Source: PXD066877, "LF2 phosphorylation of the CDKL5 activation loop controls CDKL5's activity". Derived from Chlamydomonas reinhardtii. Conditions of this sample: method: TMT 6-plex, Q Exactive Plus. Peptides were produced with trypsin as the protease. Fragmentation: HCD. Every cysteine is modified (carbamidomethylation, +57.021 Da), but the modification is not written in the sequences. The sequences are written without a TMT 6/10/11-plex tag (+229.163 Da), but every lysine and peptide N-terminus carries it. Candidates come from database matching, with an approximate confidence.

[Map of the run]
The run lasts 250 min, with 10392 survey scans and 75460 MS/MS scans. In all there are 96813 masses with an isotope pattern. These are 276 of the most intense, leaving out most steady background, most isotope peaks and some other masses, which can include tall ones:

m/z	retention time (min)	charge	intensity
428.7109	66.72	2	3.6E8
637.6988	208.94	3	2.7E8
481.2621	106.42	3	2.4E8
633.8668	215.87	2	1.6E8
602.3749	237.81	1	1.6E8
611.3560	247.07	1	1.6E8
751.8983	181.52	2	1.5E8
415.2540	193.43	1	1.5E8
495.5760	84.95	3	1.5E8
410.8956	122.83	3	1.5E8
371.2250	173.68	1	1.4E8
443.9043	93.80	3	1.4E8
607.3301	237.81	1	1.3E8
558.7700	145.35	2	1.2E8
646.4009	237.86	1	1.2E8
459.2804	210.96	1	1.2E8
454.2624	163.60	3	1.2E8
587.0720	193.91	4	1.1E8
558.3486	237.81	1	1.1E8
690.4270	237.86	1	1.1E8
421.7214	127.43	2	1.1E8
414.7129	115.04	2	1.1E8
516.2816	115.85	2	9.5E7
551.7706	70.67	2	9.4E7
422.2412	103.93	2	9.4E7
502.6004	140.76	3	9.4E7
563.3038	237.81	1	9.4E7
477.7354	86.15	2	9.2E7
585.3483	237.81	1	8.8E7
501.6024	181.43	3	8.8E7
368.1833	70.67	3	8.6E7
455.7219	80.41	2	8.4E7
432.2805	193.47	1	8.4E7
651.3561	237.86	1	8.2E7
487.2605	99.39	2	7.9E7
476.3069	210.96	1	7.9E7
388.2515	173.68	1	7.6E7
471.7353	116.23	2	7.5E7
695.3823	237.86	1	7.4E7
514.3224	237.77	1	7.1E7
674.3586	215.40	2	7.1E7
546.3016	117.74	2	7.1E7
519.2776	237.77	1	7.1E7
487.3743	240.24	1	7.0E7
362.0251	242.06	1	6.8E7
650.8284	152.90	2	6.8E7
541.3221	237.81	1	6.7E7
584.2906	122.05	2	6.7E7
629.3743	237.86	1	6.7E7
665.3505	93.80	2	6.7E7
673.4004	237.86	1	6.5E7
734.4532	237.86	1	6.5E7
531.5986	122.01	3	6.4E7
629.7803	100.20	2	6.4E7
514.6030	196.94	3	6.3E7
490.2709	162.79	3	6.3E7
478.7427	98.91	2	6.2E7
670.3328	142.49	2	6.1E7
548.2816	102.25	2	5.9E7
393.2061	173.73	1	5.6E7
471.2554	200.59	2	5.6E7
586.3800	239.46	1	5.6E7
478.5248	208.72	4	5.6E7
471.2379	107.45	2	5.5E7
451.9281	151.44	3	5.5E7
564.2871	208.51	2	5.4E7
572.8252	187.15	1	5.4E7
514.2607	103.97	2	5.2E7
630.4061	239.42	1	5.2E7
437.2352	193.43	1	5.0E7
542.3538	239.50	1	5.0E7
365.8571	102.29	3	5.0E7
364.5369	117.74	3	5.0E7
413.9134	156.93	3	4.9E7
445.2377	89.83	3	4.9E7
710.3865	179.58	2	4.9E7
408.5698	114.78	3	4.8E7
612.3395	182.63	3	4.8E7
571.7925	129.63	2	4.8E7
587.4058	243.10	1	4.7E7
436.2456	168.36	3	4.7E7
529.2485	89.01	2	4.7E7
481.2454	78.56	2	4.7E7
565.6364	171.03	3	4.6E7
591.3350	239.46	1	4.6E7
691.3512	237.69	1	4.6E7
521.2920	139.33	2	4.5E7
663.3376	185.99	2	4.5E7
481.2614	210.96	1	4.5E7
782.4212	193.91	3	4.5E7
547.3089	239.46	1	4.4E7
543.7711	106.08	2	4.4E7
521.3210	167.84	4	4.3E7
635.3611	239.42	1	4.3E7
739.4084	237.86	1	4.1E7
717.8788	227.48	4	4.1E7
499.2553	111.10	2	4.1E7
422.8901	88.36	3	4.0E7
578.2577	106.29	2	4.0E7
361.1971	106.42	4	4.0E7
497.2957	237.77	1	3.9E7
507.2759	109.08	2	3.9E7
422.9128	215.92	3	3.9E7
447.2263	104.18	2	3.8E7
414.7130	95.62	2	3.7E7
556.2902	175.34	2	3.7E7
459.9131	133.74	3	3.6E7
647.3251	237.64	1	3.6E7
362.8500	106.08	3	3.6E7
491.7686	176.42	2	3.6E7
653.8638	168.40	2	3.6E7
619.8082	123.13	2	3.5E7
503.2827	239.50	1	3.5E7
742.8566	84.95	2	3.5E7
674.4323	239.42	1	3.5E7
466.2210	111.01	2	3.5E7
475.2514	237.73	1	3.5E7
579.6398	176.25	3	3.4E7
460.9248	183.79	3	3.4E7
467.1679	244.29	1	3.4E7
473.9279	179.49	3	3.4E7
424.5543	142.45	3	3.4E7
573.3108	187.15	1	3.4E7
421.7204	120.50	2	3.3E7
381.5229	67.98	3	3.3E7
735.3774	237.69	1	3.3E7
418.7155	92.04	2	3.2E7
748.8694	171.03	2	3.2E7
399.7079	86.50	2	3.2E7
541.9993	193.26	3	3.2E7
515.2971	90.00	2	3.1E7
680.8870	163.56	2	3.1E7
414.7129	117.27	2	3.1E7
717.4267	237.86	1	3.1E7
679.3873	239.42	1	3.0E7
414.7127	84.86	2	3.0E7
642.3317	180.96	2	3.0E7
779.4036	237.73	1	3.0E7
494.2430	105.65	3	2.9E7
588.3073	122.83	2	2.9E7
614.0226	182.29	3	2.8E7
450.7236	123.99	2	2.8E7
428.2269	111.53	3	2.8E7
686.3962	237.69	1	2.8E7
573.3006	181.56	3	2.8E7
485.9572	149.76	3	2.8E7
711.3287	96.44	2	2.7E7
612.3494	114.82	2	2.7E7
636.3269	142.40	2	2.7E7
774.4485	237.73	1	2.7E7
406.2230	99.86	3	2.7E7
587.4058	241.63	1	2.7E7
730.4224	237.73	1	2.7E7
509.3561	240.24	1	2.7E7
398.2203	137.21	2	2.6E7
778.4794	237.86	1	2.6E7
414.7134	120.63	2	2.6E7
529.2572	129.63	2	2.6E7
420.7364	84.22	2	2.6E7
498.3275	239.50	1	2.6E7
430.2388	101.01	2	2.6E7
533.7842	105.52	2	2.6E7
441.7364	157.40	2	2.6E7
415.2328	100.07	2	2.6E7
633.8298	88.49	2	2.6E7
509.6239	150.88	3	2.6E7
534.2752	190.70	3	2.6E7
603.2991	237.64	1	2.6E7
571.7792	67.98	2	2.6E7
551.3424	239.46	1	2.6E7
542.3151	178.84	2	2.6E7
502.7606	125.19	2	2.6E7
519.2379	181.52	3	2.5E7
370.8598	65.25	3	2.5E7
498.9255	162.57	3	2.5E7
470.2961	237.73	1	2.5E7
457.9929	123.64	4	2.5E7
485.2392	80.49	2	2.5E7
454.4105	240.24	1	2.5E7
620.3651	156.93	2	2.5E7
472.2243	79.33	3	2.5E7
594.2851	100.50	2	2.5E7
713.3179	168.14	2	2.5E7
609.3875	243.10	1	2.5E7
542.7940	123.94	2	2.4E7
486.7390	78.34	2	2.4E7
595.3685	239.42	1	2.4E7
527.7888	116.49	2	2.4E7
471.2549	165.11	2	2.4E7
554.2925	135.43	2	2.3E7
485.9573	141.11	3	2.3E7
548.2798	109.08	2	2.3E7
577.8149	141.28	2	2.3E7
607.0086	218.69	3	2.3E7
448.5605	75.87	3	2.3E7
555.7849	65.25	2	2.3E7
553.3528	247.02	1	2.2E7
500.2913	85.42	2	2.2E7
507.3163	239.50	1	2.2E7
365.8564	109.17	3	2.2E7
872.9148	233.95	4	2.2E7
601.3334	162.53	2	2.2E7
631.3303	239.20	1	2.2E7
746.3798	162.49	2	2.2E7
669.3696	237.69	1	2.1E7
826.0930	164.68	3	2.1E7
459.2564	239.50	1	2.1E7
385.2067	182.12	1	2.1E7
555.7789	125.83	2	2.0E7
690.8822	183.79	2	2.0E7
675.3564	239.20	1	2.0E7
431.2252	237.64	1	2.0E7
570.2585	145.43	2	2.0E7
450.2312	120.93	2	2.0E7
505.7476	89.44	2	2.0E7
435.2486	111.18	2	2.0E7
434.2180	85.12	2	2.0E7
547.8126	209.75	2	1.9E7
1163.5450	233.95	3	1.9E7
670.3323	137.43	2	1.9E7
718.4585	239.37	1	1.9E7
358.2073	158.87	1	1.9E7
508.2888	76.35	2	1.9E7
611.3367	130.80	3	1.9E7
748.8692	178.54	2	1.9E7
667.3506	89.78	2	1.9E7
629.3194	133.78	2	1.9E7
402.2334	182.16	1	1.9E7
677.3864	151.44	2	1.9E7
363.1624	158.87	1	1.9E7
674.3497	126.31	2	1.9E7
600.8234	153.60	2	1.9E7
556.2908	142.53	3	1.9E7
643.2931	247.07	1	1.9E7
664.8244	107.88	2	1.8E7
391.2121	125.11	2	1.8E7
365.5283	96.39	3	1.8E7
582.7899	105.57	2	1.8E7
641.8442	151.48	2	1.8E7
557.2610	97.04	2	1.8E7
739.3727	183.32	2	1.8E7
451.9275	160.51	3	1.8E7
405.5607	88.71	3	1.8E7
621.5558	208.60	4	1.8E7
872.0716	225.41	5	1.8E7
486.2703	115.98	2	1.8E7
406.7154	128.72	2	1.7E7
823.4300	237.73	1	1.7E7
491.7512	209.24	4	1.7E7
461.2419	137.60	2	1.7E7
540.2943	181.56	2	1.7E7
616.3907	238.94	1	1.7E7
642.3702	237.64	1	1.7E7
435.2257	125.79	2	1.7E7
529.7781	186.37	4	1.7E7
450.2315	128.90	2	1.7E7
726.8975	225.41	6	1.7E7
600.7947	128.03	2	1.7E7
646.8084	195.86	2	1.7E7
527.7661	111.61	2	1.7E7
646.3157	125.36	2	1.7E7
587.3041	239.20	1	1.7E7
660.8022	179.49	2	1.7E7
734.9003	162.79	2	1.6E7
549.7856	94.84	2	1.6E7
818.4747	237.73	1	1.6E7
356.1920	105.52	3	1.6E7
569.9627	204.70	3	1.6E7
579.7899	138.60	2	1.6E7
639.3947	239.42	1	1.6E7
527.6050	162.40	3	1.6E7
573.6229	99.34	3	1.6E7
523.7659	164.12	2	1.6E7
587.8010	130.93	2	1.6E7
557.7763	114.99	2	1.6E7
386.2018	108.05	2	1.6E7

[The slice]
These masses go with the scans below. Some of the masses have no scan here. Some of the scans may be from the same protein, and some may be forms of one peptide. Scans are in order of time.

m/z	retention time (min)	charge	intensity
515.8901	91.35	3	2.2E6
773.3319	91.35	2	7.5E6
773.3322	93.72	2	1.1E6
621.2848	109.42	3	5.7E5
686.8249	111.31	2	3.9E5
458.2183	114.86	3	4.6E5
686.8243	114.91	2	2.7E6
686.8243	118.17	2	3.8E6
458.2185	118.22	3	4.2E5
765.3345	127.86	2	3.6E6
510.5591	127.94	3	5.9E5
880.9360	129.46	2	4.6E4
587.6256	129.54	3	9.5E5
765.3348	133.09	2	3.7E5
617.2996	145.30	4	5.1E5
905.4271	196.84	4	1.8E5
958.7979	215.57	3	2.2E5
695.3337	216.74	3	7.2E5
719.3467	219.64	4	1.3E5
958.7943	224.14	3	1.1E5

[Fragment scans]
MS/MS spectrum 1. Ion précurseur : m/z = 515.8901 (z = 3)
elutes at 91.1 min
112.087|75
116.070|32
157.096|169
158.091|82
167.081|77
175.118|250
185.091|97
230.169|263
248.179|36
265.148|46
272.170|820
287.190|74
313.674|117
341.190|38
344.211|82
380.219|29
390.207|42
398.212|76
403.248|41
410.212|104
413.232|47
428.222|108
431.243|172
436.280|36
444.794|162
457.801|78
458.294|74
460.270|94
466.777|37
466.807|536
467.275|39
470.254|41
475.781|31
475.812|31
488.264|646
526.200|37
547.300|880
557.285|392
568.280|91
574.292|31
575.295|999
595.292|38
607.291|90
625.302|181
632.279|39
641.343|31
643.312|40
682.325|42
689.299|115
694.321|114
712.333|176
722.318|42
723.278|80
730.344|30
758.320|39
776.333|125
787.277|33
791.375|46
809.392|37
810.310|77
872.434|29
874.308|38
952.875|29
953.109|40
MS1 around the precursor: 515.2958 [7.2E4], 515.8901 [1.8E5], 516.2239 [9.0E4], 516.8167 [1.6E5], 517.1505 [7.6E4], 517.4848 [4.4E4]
Peptide candidates:
1. GGSGSPSGGM(+15.99)SS(+79.97)PR (confidence 90%)
2. GGSGSPSGGM(+15.99)S(+79.97)SPR (confidence 5%)
Localization is not certain.
From: PAS domain-containing protein (CHLRE_08g362100v5, A0A2K3DGM5)
Fragment matches (first sequence):
  112.087 R-NH3 immonium
  157.096 SP-CO internal
  158.091 y1-NH3+
  167.081 SP-H2O internal
  175.118 y1+
  185.091 SP internal
  230.169 cleaved tag
  272.170 y2+
  287.190 b1+
  341.190 y3-H3PO4+
  344.211 b2+
  403.248 a3+
  413.232 b3-H2O+
  428.222 y4-H3PO4+
  431.243 b3+
  460.270 a4+
  470.254 b4-H2O+
  488.264 b4+
  526.200 y4+
  547.300 a5+
  557.285 b5-H2O+
  575.295 b5+
  632.279 y6-H3PO4+
  689.299 y7-H3PO4+
  723.278 y7-CH4SO+
  776.333 y8-H3PO4+
  787.277 y7+
  810.310 y8-CH4SO+
  874.308 y8+

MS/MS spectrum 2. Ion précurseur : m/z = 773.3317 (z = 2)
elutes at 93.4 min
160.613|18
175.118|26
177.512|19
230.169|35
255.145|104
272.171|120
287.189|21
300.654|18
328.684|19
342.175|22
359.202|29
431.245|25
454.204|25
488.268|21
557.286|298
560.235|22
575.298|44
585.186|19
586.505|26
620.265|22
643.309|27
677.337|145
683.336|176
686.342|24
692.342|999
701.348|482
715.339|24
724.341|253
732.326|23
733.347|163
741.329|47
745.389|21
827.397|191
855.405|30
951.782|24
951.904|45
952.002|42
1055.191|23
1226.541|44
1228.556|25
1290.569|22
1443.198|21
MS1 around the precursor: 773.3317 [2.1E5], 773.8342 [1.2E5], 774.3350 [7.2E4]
The same neutral mass as scan 1, at another charge, but 2 min later. A modification may sit on another residue here, which would move the fragments between the two sites. Shared peaks include scan 1's b1+, b3+, b4+, b5+, y1+ and y2+.
Peptide candidates:
1. GGSGSPS(+79.97)GGM(+15.99)SSPR (confidence 75%)
2. GGSGS(+79.97)PSGGM(+15.99)SSPR (confidence 10%)
3. GGSGSPSGGM(+15.99)S(+79.97)SPR (confidence 10%)
Localization is not certain.
From: PAS domain-containing protein (CHLRE_08g362100v5, A0A2K3DGM5)
Fragment matches (first sequence):
  175.118 y1+
  230.169 cleaved tag
  255.145 y2-NH3+
  272.171 y2+
  287.189 b1+
  342.175 y3-NH3+
  359.202 y3+
  431.245 b3+
  488.268 b4+
  557.286 b5-H2O+
  575.298 b5+
  643.309 y7-CH4SO+
  724.341 parent-H3PO4++
  741.329 parent-CH4SO++

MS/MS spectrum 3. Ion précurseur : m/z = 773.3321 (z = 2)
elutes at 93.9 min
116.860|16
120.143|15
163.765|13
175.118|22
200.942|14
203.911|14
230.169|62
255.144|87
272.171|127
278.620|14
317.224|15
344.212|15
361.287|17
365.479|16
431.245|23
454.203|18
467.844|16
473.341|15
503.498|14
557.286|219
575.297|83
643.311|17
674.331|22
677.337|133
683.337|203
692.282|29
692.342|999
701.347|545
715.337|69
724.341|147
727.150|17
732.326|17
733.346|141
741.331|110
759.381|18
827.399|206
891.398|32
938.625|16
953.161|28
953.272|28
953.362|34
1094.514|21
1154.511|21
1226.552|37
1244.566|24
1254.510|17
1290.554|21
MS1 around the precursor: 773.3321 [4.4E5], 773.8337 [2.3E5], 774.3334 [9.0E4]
The same neutral mass as scan 1, at another charge, but 3 min later. The peaks in common include that scan's b2+, b3+, b5+, y1+ and y2+.
Peptide candidates:
1. GGSGSPSGGM(+15.99)SS(+79.97)PR (confidence 75%)
2. GGSGSPSGGM(+15.99)S(+79.97)SPR (confidence 10%)
3. something else (confidence 15%)
Localization is not certain.
From: PAS domain-containing protein (CHLRE_08g362100v5, A0A2K3DGM5)
Fragment matches (first sequence):
  175.118 y1+
  230.169 cleaved tag
  255.144 y2-NH3+
  272.171 y2+
  344.212 b2+
  431.245 b3+
  557.286 b5-H2O+
  575.297 b5+
  724.341 parent-H3PO4++
  741.331 parent-CH4SO++
  759.381 b7+

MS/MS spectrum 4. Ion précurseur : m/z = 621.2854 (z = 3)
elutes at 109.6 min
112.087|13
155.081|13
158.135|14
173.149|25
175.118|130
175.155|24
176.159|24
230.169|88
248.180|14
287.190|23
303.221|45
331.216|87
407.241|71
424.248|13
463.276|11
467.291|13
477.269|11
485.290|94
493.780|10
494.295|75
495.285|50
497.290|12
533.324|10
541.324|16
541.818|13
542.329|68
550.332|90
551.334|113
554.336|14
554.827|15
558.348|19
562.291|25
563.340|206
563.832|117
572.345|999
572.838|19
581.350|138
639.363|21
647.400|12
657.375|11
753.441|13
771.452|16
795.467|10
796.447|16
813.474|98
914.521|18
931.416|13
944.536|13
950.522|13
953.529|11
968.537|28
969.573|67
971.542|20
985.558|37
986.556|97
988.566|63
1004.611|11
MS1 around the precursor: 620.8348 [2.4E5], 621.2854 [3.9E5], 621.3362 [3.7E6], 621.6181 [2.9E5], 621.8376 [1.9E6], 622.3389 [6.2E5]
Peptide candidates:
1. HGAPGSPGGAS(+79.97)DGGTTAR (confidence 55%)
2. HGAPGS(+79.97)PGGASDGGTTAR (confidence 30%)
3. something else (confidence 15%)
Localization is not certain.
From: PAS domain-containing protein (CHLRE_08g362100v5, A0A2K3DGM5)
Fragment matches (first sequence):
  112.087 R-NH3 immonium
  175.118 y1+
  230.169 cleaved tag
  424.248 b2+
  467.291 a3+
  477.269 b3-H2O+
  495.285 b3+
  562.291 y6+
  931.416 y11-H3PO4+

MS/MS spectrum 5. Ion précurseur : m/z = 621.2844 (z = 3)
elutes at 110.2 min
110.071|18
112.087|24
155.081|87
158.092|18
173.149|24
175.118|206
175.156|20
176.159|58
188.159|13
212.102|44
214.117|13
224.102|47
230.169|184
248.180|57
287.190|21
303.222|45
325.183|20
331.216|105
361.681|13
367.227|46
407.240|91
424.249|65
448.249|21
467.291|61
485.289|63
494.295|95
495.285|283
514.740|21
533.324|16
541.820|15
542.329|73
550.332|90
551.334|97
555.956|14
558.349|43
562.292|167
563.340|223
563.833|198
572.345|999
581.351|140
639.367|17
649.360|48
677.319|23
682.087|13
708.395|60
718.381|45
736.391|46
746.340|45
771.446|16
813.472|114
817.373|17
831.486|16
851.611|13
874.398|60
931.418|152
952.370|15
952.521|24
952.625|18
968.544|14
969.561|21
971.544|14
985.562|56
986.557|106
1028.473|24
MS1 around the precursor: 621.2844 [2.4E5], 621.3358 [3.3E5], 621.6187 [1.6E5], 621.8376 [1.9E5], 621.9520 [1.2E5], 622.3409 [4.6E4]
Peptide candidates:
1. HGAPGSPGGAS(+79.97)DGGTTAR (confidence 99%)
From: PAS domain-containing protein (CHLRE_08g362100v5, A0A2K3DGM5)
Fragment matches:
  110.071 H immonium
  112.087 R-NH3 immonium
  158.092 y1-NH3+
  175.118 y1+
  212.102 PGG internal
  230.169 cleaved tag
  325.183 b5++
  367.227 b1+
  424.249 b2+
  448.249 y4+
  467.291 a3+
  495.285 b3+
  514.740 y12-H3PO4++
  562.292 y6+
  649.360 b5+
  677.319 y7+
  708.395 a6+
  718.381 b6-H2O+
  736.391 b6+
  746.340 y8-H3PO4+
  817.373 y9-H3PO4+
  874.398 y10-H3PO4+
  931.418 y11-H3PO4+
  1028.473 y12-H3PO4+

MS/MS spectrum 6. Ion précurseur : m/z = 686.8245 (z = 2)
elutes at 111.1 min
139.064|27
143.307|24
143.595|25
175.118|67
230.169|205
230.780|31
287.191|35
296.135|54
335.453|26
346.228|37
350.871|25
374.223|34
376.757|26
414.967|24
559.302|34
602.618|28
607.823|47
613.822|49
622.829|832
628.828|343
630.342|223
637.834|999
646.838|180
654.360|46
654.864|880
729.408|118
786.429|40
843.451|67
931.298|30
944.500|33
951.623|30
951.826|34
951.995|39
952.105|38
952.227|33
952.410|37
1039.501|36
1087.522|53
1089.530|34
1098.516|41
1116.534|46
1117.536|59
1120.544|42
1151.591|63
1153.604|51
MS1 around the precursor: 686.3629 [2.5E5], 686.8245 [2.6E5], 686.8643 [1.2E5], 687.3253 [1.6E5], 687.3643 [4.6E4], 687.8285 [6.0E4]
Peptide candidates:
1. GSGAGAVGGTSS(+79.97)R (confidence 55%)
2. GSGAGAVGGTS(+79.97)SR (confidence 45%)
Localization is not certain.
From: PAS domain-containing protein (CHLRE_08g362100v5, A0A2K3DGM5)
Fragment matches (first sequence):
  175.118 y1+
  230.169 cleaved tag
  287.191 b1+
  346.228 a2+
  374.223 b2+
  559.302 b5+
  630.342 b6+
  637.834 parent-H3PO4++
  729.408 b7+
  786.429 b8+
  843.451 b9+
  944.500 b10+

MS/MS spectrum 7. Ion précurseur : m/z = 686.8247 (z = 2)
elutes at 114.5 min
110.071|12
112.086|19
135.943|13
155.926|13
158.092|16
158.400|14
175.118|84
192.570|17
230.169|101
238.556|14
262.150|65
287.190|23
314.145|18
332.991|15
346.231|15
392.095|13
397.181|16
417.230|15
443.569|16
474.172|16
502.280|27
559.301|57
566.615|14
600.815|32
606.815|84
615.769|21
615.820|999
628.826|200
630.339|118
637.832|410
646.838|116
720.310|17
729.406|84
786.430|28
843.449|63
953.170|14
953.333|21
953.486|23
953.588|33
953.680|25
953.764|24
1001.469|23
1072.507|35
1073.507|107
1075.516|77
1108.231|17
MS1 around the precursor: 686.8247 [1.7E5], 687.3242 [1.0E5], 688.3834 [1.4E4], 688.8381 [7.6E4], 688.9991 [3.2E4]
Peptide candidates:
1. GSGAGAVGGTS(+79.97)SR (confidence 70%)
2. GSGAGAVGGT(+79.97)SSR (confidence 20%)
3. GSGAGAVGGTSS(+79.97)R (confidence 5%)
Localization is not certain.
From: PAS domain-containing protein (CHLRE_08g362100v5, A0A2K3DGM5)
Fragment matches (first sequence):
  112.086 R-NH3 immonium
  158.092 y1-NH3+
  175.118 y1+
  230.169 cleaved tag
  262.150 y2+
  287.190 b1+
  346.231 a2+
  502.280 b4+
  559.301 b5+
  630.339 b6+
  637.832 parent-H3PO4++
  729.406 b7+
  786.430 b8+
  843.449 b9+

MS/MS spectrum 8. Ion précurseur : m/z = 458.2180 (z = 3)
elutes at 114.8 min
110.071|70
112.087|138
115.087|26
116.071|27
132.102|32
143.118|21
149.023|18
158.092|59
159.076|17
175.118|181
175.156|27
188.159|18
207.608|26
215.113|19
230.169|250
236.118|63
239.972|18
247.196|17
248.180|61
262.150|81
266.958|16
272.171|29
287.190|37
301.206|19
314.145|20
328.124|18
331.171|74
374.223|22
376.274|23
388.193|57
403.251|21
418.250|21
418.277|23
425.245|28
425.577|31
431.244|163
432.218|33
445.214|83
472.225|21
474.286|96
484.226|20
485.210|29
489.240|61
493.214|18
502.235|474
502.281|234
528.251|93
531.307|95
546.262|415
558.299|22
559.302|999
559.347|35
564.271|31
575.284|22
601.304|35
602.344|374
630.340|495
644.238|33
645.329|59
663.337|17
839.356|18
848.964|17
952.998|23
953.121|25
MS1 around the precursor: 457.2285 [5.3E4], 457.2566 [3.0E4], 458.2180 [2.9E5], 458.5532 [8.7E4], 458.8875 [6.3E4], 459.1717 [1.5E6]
Peptide candidates:
1. GSGAGAVGGTS(+79.97)SR (confidence 75%)
2. GSGAGAVGGT(+79.97)SSR (confidence 15%)
3. GSGAGAVGGTSS(+79.97)R (confidence 10%)
Localization is not certain.
From: PAS domain-containing protein (CHLRE_08g362100v5, A0A2K3DGM5)
Fragment matches (first sequence):
  112.087 R-NH3 immonium
  158.092 y1-NH3+
  159.076 GT internal
  175.118 y1+
  230.169 cleaved tag
  262.150 y2+
  287.190 b1+
  331.171 y3-H3PO4+
  374.223 b2+
  403.251 a3+
  431.244 b3+
  432.218 y4-H3PO4+
  474.286 a4+
  489.240 y5-H3PO4+
  502.281 b4+
  531.307 a5+
  546.262 y6-H3PO4+
  559.302 b5+
  602.344 a6+
  630.340 b6+
  644.238 y6+
  645.329 y7-H3PO4+

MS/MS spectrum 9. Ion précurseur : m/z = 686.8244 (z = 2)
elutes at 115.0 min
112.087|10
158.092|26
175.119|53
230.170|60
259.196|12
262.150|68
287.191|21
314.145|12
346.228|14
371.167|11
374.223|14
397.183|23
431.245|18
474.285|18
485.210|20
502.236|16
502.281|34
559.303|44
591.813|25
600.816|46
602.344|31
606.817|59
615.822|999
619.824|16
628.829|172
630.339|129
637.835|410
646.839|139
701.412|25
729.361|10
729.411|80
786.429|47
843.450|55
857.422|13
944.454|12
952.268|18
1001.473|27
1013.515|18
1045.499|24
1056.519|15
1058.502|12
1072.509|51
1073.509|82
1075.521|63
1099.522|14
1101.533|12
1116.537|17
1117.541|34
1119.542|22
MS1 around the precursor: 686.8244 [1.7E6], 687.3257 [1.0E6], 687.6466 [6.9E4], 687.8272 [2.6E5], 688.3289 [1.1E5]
Peptide candidates:
1. GSGAGAVGGTS(+79.97)SR (confidence 75%)
2. GSGAGAVGGT(+79.97)SSR (confidence 20%)
Localization is not certain.
From: PAS domain-containing protein (CHLRE_08g362100v5, A0A2K3DGM5)
Fragment matches (first sequence):
  112.087 R-NH3 immonium
  158.092 y1-NH3+
  175.119 y1+
  230.170 cleaved tag
  259.196 a1+
  262.150 y2+
  287.191 b1+
  346.228 a2+
  374.223 b2+
  431.245 b3+
  474.285 a4+
  502.281 b4+
  559.303 b5+
  602.344 a6+
  630.339 b6+
  637.835 parent-H3PO4++
  701.412 a7+
  729.411 b7+
  786.429 b8+
  843.450 b9+
  1013.515 b11-H3PO4+

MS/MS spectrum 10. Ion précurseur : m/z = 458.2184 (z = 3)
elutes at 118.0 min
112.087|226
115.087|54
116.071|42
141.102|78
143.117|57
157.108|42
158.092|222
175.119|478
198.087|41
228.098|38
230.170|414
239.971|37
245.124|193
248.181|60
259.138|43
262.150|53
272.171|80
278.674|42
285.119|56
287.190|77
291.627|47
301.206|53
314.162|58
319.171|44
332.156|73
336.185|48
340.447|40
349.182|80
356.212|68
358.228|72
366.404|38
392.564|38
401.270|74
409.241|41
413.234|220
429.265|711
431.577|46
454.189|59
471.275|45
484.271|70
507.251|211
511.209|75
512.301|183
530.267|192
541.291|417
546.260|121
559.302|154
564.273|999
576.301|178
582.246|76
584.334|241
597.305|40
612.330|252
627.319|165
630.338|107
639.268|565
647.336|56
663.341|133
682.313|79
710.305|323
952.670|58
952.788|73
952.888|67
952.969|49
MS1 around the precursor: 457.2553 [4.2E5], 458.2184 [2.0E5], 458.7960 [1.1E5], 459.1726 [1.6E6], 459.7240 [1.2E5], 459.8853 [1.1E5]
Peptide candidates:
1. GS(+79.97)GAGAVGGTSSR (confidence 99%)
From: PAS domain-containing protein (CHLRE_08g362100v5, A0A2K3DGM5)
Fragment matches:
  112.087 R-NH3 immonium
  157.108 y1-H2O+
  158.092 y1-NH3+
  175.119 y1+
  230.170 cleaved tag
  245.124 y2-NH3+
  262.150 y2+
  287.190 b1+
  332.156 y3-NH3+
  349.182 y3+
  356.212 b2-H3PO4+
  413.234 b3-H3PO4+
  454.189 b2+
  484.271 b4-H3PO4+
  507.251 y5+
  511.209 b3+
  541.291 b5-H3PO4+
  546.260 y6-H2O+
  564.273 y6+
  582.246 b4+
  612.330 b6-H3PO4+
  639.268 b5+
  663.341 y7+
  682.313 a6+
  710.305 b6+

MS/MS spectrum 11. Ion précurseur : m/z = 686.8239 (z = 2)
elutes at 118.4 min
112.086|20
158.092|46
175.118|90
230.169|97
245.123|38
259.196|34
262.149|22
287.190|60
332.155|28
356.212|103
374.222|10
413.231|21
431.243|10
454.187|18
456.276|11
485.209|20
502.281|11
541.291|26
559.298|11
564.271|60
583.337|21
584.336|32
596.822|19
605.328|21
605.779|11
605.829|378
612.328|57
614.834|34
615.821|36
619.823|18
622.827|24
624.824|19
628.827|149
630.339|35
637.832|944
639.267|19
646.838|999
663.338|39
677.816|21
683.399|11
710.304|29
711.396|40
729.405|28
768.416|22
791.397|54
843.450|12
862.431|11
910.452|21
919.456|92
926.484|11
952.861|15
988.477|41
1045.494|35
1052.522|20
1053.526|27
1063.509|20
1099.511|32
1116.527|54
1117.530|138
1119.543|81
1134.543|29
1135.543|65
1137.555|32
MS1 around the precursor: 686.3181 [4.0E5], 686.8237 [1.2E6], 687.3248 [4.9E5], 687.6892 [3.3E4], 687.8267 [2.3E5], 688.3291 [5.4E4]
Same neutral mass as scan 10, at another charge and at about the same time. Shared peaks include scan 10's b1+, b2+, b5+, b6+, y1+, y2+, y6+ and y7+.
Peptide candidates:
1. GS(+79.97)GAGAVGGTSSR (confidence 99%)
From: PAS domain-containing protein (CHLRE_08g362100v5, A0A2K3DGM5)
Fragment matches:
  112.086 R-NH3 immonium
  158.092 y1-NH3+
  175.118 y1+
  230.169 cleaved tag
  245.123 y2-NH3+
  259.196 a1+
  262.149 y2+
  287.190 b1+
  332.155 y3-NH3+
  356.212 b2-H3PO4+
  413.231 b3-H3PO4+
  454.187 b2+
  541.291 b5-H3PO4+
  564.271 y6+
  612.328 b6-H3PO4+
  637.832 parent-H3PO4++
  639.267 b5+
  663.338 y7+
  677.816 parent-H2O++
  710.304 b6+
  711.396 b7-H3PO4+
  768.416 b8-H3PO4+
  791.397 y9+
  862.431 y10+
  919.456 y11+
  926.484 b10-H3PO4+
  988.477 y12-H3PO4+

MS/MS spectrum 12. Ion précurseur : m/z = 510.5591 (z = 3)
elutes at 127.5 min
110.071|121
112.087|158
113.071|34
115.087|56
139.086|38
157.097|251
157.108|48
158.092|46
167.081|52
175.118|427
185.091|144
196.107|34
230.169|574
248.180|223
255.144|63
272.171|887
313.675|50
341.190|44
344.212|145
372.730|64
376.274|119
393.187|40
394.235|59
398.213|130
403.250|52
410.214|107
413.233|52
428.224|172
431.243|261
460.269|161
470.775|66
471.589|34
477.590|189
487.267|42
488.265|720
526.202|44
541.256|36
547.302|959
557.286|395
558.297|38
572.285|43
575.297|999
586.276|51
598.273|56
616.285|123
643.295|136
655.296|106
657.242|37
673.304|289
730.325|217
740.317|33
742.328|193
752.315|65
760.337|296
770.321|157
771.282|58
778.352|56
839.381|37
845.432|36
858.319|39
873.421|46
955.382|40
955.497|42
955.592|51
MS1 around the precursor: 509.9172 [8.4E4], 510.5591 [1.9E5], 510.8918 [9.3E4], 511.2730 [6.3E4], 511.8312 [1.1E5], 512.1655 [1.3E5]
Relative to scan 1, this peptide measures about 15.99 Da lighter. Recurring here: that scan's b2+, b3+, b4+, b5+, y1+, y2+ and y4+. Shifted by that mass: scan 1's y7+ to 771.282, y8+ to 858.319.
Peptide candidates:
1. GGSGSPSGGMSS(+79.97)PR (confidence 95%)
From: PAS domain-containing protein (CHLRE_08g362100v5, A0A2K3DGM5)
Fragment matches:
  112.087 R-NH3 immonium
  157.097 SP-CO internal
  157.108 y1-H2O+
  158.092 y1-NH3+
  167.081 SP-H2O internal
  175.118 y1+
  185.091 SP internal
  230.169 cleaved tag
  255.144 y2-NH3+
  272.171 y2+
  341.190 y3-H3PO4+
  344.212 b2+
  403.250 a3+
  413.233 b3-H2O+
  428.224 y4-H3PO4+
  431.243 b3+
  460.269 a4+
  488.265 b4+
  526.202 y4+
  547.302 a5+
  557.286 b5-H2O+
  575.297 b5+
  616.285 y6-H3PO4+
  657.242 y5+
  673.304 y7-H3PO4+
  760.337 y8-H3PO4+
  771.282 y7+
  845.432 a9+
  858.319 y8+
  873.421 b9+

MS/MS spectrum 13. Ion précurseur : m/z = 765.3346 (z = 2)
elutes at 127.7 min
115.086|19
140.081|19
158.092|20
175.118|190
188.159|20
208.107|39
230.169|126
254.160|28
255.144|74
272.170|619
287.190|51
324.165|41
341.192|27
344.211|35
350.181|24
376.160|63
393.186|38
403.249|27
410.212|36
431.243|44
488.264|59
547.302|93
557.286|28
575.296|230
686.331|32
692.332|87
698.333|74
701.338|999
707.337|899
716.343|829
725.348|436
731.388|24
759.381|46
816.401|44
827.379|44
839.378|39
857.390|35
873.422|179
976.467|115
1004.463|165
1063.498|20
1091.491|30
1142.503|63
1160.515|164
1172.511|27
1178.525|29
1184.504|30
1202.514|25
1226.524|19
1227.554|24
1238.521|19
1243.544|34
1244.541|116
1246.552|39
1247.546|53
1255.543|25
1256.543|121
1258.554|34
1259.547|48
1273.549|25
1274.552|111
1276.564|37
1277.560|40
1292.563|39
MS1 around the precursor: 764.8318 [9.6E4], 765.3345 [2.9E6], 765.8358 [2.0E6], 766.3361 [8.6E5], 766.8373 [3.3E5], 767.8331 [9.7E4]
The same neutral mass as scan 12, in a different charge state and at about the same time. Recurring here: scan 12's b2+, b3+, b4+, b5+, b9+, y1+ and y2+.
Peptide candidates:
1. GGSGSPSGGMSS(+79.97)PR (confidence 99%)
From: PAS domain-containing protein (CHLRE_08g362100v5, A0A2K3DGM5)
Fragment matches:
  158.092 y1-NH3+
  175.118 y1+
  230.169 cleaved tag
  254.160 y2-H2O+
  255.144 y2-NH3+
  272.170 y2+
  287.190 b1+
  341.192 y3-H3PO4+
  344.211 b2+
  403.249 a3+
  431.243 b3+
  488.264 b4+
  547.302 a5+
  557.286 b5-H2O+
  575.296 b5+
  716.343 parent-H3PO4++
  731.388 a7+
  759.381 b7+
  816.401 b8+
  857.390 y9-H3PO4+
  873.422 b9+
  976.467 a10+
  1004.463 b10+
  1063.498 a11+
  1091.491 b11+
  1160.515 b12-H3PO4+

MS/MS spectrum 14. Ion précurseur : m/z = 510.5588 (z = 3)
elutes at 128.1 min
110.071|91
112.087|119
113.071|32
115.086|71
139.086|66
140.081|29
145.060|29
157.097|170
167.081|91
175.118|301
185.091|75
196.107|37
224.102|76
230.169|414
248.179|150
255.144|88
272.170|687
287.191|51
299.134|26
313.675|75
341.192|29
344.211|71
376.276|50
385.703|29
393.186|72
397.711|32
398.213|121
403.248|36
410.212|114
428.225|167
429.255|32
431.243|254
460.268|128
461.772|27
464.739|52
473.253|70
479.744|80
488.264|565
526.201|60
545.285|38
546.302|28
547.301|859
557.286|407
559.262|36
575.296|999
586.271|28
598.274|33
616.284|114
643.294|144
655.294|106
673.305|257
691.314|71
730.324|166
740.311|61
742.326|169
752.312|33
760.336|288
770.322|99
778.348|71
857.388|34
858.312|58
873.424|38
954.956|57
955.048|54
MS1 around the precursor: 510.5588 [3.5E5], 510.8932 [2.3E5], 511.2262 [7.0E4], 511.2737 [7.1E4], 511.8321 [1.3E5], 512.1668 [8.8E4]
Same neutral mass as scan 13, at another charge and at about the same time. Recurring here: that scan's b1+, b2+, b3+, b4+, b5+, b9+, y1+ and y2+.
Peptide candidates:
1. GGSGSPSGGMSS(+79.97)PR (confidence 95%)
From: PAS domain-containing protein (CHLRE_08g362100v5, A0A2K3DGM5)
Fragment matches:
  112.087 R-NH3 immonium
  145.060 GS internal
  157.097 SP-CO internal
  167.081 SP-H2O internal
  175.118 y1+
  185.091 SP internal
  230.169 cleaved tag
  255.144 y2-NH3+
  272.170 y2+
  287.191 b1+
  299.134 PSGG internal
  341.192 y3-H3PO4+
  344.211 b2+
  403.248 a3+
  428.225 y4-H3PO4+
  431.243 b3+
  460.268 a4+
  488.264 b4+
  526.201 y4+
  547.301 a5+
  557.286 b5-H2O+
  559.262 y5-H3PO4+
  575.296 b5+
  616.284 y6-H3PO4+
  673.305 y7-H3PO4+
  760.336 y8-H3PO4+
  857.388 y9-H3PO4+
  858.312 y8+
  873.424 b9+

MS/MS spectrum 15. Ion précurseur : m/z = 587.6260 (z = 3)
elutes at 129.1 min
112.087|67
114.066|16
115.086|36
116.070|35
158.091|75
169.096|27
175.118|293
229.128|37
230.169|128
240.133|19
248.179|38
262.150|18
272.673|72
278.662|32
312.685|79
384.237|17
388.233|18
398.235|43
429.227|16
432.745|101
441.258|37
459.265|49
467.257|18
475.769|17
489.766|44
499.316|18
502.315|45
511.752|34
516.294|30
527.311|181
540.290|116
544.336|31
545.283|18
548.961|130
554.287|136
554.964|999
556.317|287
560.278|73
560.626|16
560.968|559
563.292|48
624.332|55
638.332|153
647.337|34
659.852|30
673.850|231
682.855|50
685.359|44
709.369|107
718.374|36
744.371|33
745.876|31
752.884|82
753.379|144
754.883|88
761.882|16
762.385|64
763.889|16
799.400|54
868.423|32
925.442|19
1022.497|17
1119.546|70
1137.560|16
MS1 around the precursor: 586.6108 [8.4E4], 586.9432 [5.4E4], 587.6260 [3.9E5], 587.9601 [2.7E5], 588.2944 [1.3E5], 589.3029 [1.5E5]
Peptide candidates:
1. SARPPGS(+79.97)NEPAAAAR (confidence 99%)
From: PAS domain-containing protein (CHLRE_08g362100v5, A0A2K3DGM5)
Fragment matches:
  112.087 R-NH3 immonium
  158.091 y1-NH3+
  169.096 PA internal
  175.118 y1+
  229.128 y2-NH3+
  230.169 cleaved tag
  240.133 PAA internal
  272.673 b3++
  278.662 y6++
  312.685 b4-NH3++
  388.233 b2+
  398.235 b6++
  432.745 b7-H3PO4++
  459.265 y5+
  489.766 b8-H3PO4++
  511.752 y11-H3PO4++
  527.311 b3-NH3+
  544.336 b3+
  554.287 b9-H3PO4++
  554.964 parent-H3PO4+++
  556.317 y6+
  560.278 y12-H3PO4++
  638.332 b11-H3PO4++
  673.850 b12-H3PO4++
  685.359 y7+
  709.369 b13-H3PO4++
  799.400 y8+
  868.423 y9-H3PO4+
  925.442 y10-H3PO4+
  1022.497 y11-H3PO4+
  1119.546 y12-H3PO4+

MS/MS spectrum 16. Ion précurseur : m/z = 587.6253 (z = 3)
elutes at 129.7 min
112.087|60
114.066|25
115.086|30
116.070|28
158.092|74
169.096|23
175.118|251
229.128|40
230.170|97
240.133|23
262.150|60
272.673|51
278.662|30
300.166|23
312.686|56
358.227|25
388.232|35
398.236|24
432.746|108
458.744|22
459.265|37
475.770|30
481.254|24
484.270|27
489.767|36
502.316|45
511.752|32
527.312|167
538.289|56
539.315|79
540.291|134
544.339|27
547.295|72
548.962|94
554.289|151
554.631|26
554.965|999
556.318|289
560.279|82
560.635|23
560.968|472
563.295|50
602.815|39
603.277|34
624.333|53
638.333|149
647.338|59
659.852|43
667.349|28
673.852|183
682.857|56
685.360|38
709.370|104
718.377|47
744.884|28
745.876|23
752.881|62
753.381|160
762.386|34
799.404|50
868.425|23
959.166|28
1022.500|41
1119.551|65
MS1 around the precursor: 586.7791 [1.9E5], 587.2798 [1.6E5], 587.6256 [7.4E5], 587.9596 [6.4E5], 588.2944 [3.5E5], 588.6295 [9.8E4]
Same precursor as scan 15. The peaks in common include that scan's b3++, b6++, y1+, y5+, y6+, y6++, y7+ and y8+.
Peptide candidates:
1. SARPPGS(+79.97)NEPAAAAR (confidence 99%)
From: PAS domain-containing protein (CHLRE_08g362100v5, A0A2K3DGM5)
Fragment matches:
  112.087 R-NH3 immonium
  158.092 y1-NH3+
  169.096 PA internal
  175.118 y1+
  229.128 y2-NH3+
  230.170 cleaved tag
  240.133 PAA internal
  272.673 b3++
  278.662 y6++
  300.166 y3-NH3+
  312.686 b4-NH3++
  398.236 b6++
  432.746 b7-H3PO4++
  459.265 y5+
  489.767 b8-H3PO4++
  511.752 y11-H3PO4++
  527.312 b3-NH3+
  544.339 b3+
  554.289 b9-H3PO4++
  554.965 parent-H3PO4+++
  556.318 y6+
  560.279 y12-H3PO4++
  602.815 b10-H3PO4++
  603.277 b9++
  638.333 b11-H3PO4++
  667.349 y7-H2O+
  673.852 b12-H3PO4++
  685.360 y7+
  709.370 b13-H3PO4++
  744.884 b14-H3PO4++
  799.404 y8+
  868.425 y9-H3PO4+
  1022.500 y11-H3PO4+
  1119.551 y12-H3PO4+

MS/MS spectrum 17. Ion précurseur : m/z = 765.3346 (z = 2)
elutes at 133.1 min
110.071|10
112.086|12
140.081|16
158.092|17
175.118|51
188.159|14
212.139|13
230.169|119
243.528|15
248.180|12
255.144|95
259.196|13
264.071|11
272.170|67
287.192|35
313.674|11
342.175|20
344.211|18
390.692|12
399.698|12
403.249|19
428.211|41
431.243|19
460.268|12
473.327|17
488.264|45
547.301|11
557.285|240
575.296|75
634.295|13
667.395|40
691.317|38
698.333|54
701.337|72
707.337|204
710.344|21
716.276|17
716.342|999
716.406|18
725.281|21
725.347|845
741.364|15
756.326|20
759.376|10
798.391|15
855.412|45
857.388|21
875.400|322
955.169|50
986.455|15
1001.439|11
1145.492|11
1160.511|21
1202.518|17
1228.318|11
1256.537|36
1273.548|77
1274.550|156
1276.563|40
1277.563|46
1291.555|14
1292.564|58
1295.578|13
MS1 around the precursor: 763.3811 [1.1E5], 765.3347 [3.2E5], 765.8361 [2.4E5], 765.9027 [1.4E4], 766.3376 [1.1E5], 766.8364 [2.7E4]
The same precursor as scan 13, but 5 min later. A modification may sit on another residue here, which would move the fragments between the two sites. Shared peaks include scan 13's b1+, b2+, b3+, b4+, y1+ and y2+.
Peptide candidates:
1. GGSGS(+79.97)PSGGMSSPR (confidence 95%)
2. GGSGSPS(+79.97)GGMSSPR (confidence 5%)
Localization is not certain.
From: PAS domain-containing protein (CHLRE_08g362100v5, A0A2K3DGM5)
Fragment matches (first sequence):
  112.086 R-NH3 immonium
  158.092 y1-NH3+
  175.118 y1+
  230.169 cleaved tag
  255.144 y2-NH3+
  259.196 a1+
  272.170 y2+
  287.192 b1+
  342.175 y3-NH3+
  344.211 b2+
  403.249 a3+
  431.243 b3+
  460.268 a4+
  488.264 b4+
  557.285 b5-H3PO4+
  634.295 y6+
  691.317 y7+
  716.342 parent-H3PO4++
  741.364 b7-H3PO4+
  756.326 parent-H2O++
  798.391 b8-H3PO4+
  855.412 b9-H3PO4+
  857.388 y9-H2O+
  875.400 y9+
  986.455 b10-H3PO4+
  1001.439 y11-H3PO4+
  1145.492 y13-H3PO4+
  1160.511 b12-H3PO4+

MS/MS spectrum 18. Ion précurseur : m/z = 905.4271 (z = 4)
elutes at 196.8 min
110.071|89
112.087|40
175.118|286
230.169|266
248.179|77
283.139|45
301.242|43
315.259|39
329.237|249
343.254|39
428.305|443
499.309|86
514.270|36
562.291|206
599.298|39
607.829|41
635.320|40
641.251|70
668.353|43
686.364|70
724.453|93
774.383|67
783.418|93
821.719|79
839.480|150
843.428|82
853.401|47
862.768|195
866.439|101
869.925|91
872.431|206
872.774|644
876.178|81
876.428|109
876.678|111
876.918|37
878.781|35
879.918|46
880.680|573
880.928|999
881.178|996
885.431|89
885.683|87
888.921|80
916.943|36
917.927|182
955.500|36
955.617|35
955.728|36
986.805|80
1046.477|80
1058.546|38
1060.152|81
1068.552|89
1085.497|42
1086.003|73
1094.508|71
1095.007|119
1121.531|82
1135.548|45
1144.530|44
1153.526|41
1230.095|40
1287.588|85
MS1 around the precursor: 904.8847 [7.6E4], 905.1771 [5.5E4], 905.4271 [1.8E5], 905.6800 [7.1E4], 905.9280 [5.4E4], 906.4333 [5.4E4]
Peptide candidates:
1. LISEAEADRPTSADGS(+79.97)RHGAPGSPGGASDGGTTAR isolated at M+1 (confidence 40%)
2. LISEAEADRPTSADGSRHGAPGS(+79.97)PGGASDGGTTAR isolated at M+1 (confidence 15%)
3. something else (confidence 45%)
Localization is not certain.
From: PAS domain-containing protein (CHLRE_08g362100v5, A0A2K3DGM5), if the peptide is right
Fragment matches (first sequence):
  110.071 H immonium
  112.087 R-NH3 immonium
  175.118 y1+
  230.169 cleaved tag
  283.139 GAPG internal
  315.259 a1+
  343.254 b1+
  562.291 y6+
  607.829 b9++
  843.428 b14++
  880.680 parent-H3PO4++++
  880.928 parent-H3PO4++++ isotope
  881.178 parent-H3PO4++++ 2nd isotope
  917.927 y21-H3PO4++
  1046.477 y12+
  1058.546 b8+
  1121.531 b19-H2O++
  1153.526 y26-H3PO4++
  1287.588 y15+

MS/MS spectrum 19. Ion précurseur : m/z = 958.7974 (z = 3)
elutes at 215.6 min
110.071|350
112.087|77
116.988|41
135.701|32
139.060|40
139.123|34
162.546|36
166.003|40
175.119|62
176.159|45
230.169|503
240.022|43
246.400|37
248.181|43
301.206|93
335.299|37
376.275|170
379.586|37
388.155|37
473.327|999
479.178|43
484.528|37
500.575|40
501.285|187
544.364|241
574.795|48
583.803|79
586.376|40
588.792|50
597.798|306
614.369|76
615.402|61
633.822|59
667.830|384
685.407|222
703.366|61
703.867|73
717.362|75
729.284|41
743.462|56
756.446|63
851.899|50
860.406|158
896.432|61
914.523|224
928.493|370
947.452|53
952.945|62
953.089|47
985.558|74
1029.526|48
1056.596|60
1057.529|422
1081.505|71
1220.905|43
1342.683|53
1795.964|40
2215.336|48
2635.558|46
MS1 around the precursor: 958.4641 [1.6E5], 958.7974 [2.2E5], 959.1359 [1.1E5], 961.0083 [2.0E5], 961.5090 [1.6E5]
Peptide candidates:
1. AAELAAGDEHAS(+79.97)VDGDAAGGGGAAAPK (confidence 99%)
From: PAS domain-containing protein (CHLRE_08g362100v5, A0A2K3DGM5)
Fragment matches:
  110.071 H immonium
  230.169 cleaved tag
  301.206 b1+
  376.275 y1+
  473.327 y2+
  501.285 b3+
  544.364 y3+
  586.376 a4+
  588.792 b10-H2O++
  597.798 b10++
  614.369 b4+
  615.402 y4+
  667.830 b12-H3PO4++
  685.407 b5+
  717.362 b13-H3PO4++
  743.462 y6+
  756.446 b6+
  914.523 y9+
  928.493 b8+
  985.558 y10+
  1056.596 y11+
  1057.529 b9+
  1081.505 b23-H3PO4++

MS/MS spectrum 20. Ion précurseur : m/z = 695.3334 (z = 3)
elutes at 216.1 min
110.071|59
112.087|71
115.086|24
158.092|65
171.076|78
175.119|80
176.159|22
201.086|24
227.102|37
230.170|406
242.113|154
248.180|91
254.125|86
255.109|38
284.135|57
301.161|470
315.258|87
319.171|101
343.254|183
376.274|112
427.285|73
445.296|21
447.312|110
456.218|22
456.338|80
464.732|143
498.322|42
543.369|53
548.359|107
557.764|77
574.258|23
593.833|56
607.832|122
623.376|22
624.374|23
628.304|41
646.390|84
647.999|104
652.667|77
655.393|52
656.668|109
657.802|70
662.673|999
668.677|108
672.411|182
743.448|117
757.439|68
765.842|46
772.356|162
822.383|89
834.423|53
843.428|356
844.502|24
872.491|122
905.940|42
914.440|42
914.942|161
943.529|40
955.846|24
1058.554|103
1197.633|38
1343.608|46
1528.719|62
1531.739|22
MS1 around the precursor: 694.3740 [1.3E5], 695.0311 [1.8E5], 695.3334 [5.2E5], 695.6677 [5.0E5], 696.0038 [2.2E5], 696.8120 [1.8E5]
Peptide candidates:
1. LISEAEADRPTSADGS(+79.97)R (confidence 65%)
2. LISEAEADRPTS(+79.97)ADGSR (confidence 30%)
3. LISEAEADRPT(+79.97)SADGSR (confidence 5%)
Localization is not certain.
From: PAS domain-containing protein (CHLRE_08g362100v5, A0A2K3DGM5)
Fragment matches (first sequence):
  112.087 R-NH3 immonium
  158.092 y1-NH3+
  175.119 y1+
  201.086 EA internal
  230.170 cleaved tag
  301.161 y3-H3PO4+
  315.258 a1+
  343.254 b1+
  456.338 b2+
  464.732 y9-H3PO4++
  543.369 b3+
  557.764 y11-H3PO4++
  574.258 y6-H3PO4+
  607.832 b9++
  657.802 y13-H3PO4++
  662.673 parent-H3PO4+++
  672.411 b4+
  743.448 b5+
  765.842 y15-H3PO4++
  772.356 y8-H3PO4+
  822.383 y16-H3PO4++
  834.423 b14-H2O++
  843.428 b14++
  844.502 a6+
  872.491 b6+
  943.529 b7+
  1058.554 b8+
  1197.633 b9-NH3+

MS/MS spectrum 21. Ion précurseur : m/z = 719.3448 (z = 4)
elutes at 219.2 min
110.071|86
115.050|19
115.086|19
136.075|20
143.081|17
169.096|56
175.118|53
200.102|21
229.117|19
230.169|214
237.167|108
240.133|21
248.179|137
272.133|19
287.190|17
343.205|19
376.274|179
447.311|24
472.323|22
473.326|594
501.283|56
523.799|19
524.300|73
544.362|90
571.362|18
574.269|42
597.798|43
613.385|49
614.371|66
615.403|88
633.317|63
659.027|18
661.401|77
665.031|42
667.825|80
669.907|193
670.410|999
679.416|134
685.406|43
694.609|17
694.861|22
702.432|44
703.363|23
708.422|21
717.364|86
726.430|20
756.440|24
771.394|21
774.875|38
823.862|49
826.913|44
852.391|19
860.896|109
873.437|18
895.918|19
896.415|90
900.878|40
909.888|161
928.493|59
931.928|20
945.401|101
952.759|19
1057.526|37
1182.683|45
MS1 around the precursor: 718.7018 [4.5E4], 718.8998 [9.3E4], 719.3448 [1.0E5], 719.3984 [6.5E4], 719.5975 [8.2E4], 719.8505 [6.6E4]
The same neutral mass as scan 19, at another charge, but 4 min later. Recurring here: scan 19's b6+, b8+, b9+, b10++, y1+, y2+, y3+ and y4+.
Peptide candidates:
1. AAELAAGDEHAS(+79.97)VDGDAAGGGGAAAPK (confidence 99%)
From: PAS domain-containing protein (CHLRE_08g362100v5, A0A2K3DGM5)
Fragment matches:
  110.071 H immonium
  115.050 GG internal
  115.086 AA-CO internal
  143.081 AA internal
  169.096 AP internal
  200.102 AAG internal
  230.169 cleaved tag
  237.167 y2++
  240.133 AAP internal
  376.274 y1+
  473.326 y2+
  501.283 b3+
  544.362 y3+
  597.798 b10++
  614.371 b4+
  615.403 y4+
  633.317 b11++
  667.825 b12-H3PO4++
  685.406 b5+
  717.364 b13-H3PO4++
  726.430 y6-NH3+
  756.440 b6+
  774.875 b14-H3PO4++
  823.862 b14++
  860.896 b16-H3PO4++
  896.415 b17-H3PO4++
  900.878 b16-H2O++
  909.888 b16++
  928.493 b8+
  931.928 b18-H3PO4++
  945.401 b17++
  1057.526 b9+

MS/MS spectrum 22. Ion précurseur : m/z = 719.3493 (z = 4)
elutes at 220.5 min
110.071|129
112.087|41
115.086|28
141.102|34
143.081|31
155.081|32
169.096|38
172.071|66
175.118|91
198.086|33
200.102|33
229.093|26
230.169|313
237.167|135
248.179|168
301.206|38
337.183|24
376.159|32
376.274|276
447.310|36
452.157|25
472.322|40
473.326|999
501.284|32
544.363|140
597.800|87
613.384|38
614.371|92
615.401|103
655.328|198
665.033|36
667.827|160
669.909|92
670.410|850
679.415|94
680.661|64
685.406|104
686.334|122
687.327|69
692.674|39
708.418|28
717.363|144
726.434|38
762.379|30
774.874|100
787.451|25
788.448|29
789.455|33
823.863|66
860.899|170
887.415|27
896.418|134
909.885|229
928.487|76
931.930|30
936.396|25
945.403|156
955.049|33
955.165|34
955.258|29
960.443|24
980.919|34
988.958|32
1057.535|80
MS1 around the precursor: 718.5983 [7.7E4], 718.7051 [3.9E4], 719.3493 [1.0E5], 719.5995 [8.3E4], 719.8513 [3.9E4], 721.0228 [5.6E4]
Same neutral mass as scan 19, in a different charge state, but 5 min later. The peaks in common include scan 19's b5+, b8+, b9+, b10++, y1+, y2+, y3+ and y4+.
Peptide candidates:
1. AAELAAGDEHAS(+79.97)VDGDAAGGGGAAAPK (confidence 99%)
From: PAS domain-containing protein (CHLRE_08g362100v5, A0A2K3DGM5)
Fragment matches:
  110.071 H immonium
  115.086 AA-CO internal
  141.102 AP-CO internal
  143.081 AA internal
  169.096 AP internal
  172.071 GGG internal
  200.102 AAG internal
  229.093 GGGG internal
  230.169 cleaved tag
  237.167 y2++
  301.206 b1+
  376.274 y1+
  473.326 y2+
  501.284 b3+
  544.363 y3+
  597.800 b10++
  614.371 b4+
  615.401 y4+
  667.827 b12-H3PO4++
  685.406 b5+
  717.363 b13-H3PO4++
  726.434 y6-NH3+
  774.874 b14-H3PO4++
  823.863 b14++
  860.899 b16-H3PO4++
  896.418 b17-H3PO4++
  909.885 b16++
  928.487 b8+
  931.930 b18-H3PO4++
  936.396 b17-H2O++
  945.403 b17++
  960.443 b19-H3PO4++
  980.919 b18++
  988.958 b20-H3PO4++
  1057.535 b9+

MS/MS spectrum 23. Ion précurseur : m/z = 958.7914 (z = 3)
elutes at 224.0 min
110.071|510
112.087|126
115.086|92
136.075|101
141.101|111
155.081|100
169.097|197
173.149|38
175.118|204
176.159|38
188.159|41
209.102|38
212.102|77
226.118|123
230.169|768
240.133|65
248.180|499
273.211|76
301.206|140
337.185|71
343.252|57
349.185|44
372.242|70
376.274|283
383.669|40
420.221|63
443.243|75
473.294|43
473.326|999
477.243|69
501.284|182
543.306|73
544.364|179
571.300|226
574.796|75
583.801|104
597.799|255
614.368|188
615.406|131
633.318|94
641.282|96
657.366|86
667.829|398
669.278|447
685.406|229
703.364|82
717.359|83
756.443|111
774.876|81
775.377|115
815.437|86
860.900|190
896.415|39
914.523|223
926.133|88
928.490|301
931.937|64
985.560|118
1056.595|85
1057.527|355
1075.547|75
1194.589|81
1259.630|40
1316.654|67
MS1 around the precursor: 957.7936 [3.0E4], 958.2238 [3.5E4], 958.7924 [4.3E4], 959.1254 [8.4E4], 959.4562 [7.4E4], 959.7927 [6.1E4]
The same neutral mass as scan 21, in a different charge state, but 5 min later. The peaks in common include that scan's b8+, b9+, b10++, b11++, y1+, y2+, y3+ and y4+.
Peptide candidates:
1. AAELAAGDEHAS(+79.97)VDGDAAGGGGAAAPK (confidence 99%)
From: PAS domain-containing protein (CHLRE_08g362100v5, A0A2K3DGM5)
Fragment matches:
  110.071 H immonium
  141.101 AP-CO internal
  169.097 AP internal
  209.102 HA internal
  230.169 cleaved tag
  240.133 AAP internal
  273.211 a1+
  301.206 b1+
  372.242 b2+
  376.274 y1+
  473.294 a3+
  473.326 y2+
  501.284 b3+
  544.364 y3+
  597.799 b10++
  614.368 b4+
  615.406 y4+
  633.318 b11++
  667.829 b12-H3PO4++
  685.406 b5+
  717.359 b13-H3PO4++
  756.443 b6+
  774.876 b14-H3PO4++
  775.377 b14-H3PO4++ isotope
  860.900 b16-H3PO4++
  896.415 b17-H3PO4++
  914.523 y9+
  926.133 parent-H3PO4+++
  928.490 b8+
  931.937 b18-H3PO4++
  985.560 y10+
  1056.595 y11+
  1057.527 b9+
  1194.589 b10+

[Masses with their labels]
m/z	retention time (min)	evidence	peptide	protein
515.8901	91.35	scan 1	GGSGSPSGGM(+15.99)SS(+79.97)PR (site uncertain)	PAS domain-containing protein (A0A2K3DGM5)
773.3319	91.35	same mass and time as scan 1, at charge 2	GGSGSPSGGM(+15.99)SS(+79.97)PR (site uncertain)	PAS domain-containing protein (A0A2K3DGM5)
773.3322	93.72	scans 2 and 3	GGSGSPSGGM(+15.99)SS(+79.97)PR (site uncertain)	PAS domain-containing protein (A0A2K3DGM5)
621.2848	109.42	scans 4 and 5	HGAPGSPGGAS(+79.97)DGGTTAR	PAS domain-containing protein (A0A2K3DGM5)
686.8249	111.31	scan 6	GSGAGAVGGTSS(+79.97)R (site uncertain)	PAS domain-containing protein (A0A2K3DGM5)
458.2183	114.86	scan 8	GSGAGAVGGTS(+79.97)SR (site uncertain)	PAS domain-containing protein (A0A2K3DGM5)
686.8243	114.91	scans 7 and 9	GSGAGAVGGTS(+79.97)SR (site uncertain)	PAS domain-containing protein (A0A2K3DGM5)
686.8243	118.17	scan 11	GS(+79.97)GAGAVGGTSSR	PAS domain-containing protein (A0A2K3DGM5)
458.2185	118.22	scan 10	GS(+79.97)GAGAVGGTSSR	PAS domain-containing protein (A0A2K3DGM5)
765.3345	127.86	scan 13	GGSGSPSGGMSS(+79.97)PR	PAS domain-containing protein (A0A2K3DGM5)
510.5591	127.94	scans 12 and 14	GGSGSPSGGMSS(+79.97)PR	PAS domain-containing protein (A0A2K3DGM5)
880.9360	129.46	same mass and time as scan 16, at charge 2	SARPPGS(+79.97)NEPAAAAR	PAS domain-containing protein (A0A2K3DGM5)
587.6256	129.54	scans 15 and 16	SARPPGS(+79.97)NEPAAAAR	PAS domain-containing protein (A0A2K3DGM5)
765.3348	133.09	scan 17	GGSGS(+79.97)PSGGMSSPR (site uncertain)	PAS domain-containing protein (A0A2K3DGM5)
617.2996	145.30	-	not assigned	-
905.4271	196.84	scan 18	LISEAEADRPTSADGS(+79.97)RHGAPGSPGGASDGGTTAR isolated at M+1 (only a guess)	PAS domain-containing protein (A0A2K3DGM5), if the peptide is right
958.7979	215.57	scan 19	AAELAAGDEHAS(+79.97)VDGDAAGGGGAAAPK	PAS domain-containing protein (A0A2K3DGM5)
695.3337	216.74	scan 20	LISEAEADRPTSADGS(+79.97)R (site uncertain)	PAS domain-containing protein (A0A2K3DGM5)
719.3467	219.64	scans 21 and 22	AAELAAGDEHAS(+79.97)VDGDAAGGGGAAAPK	PAS domain-containing protein (A0A2K3DGM5)
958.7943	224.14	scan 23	AAELAAGDEHAS(+79.97)VDGDAAGGGGAAAPK	PAS domain-containing protein (A0A2K3DGM5)

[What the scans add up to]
- Scans 1, 2, 3, 4, 5, 6, 7, 8, 9, 10, 11, 12, 13, 14, 15, 16, 17, 19, 20, 21, 22 and 23: 6 peptides of PAS domain-containing protein (CHLRE_08g362100v5, A0A2K3DGM5). These scans cover residues 798-832, 1370-1383, 1702-1714, 1889-1903 and 2271-2297 of its 2848 residues. Scan 18 may belong here too.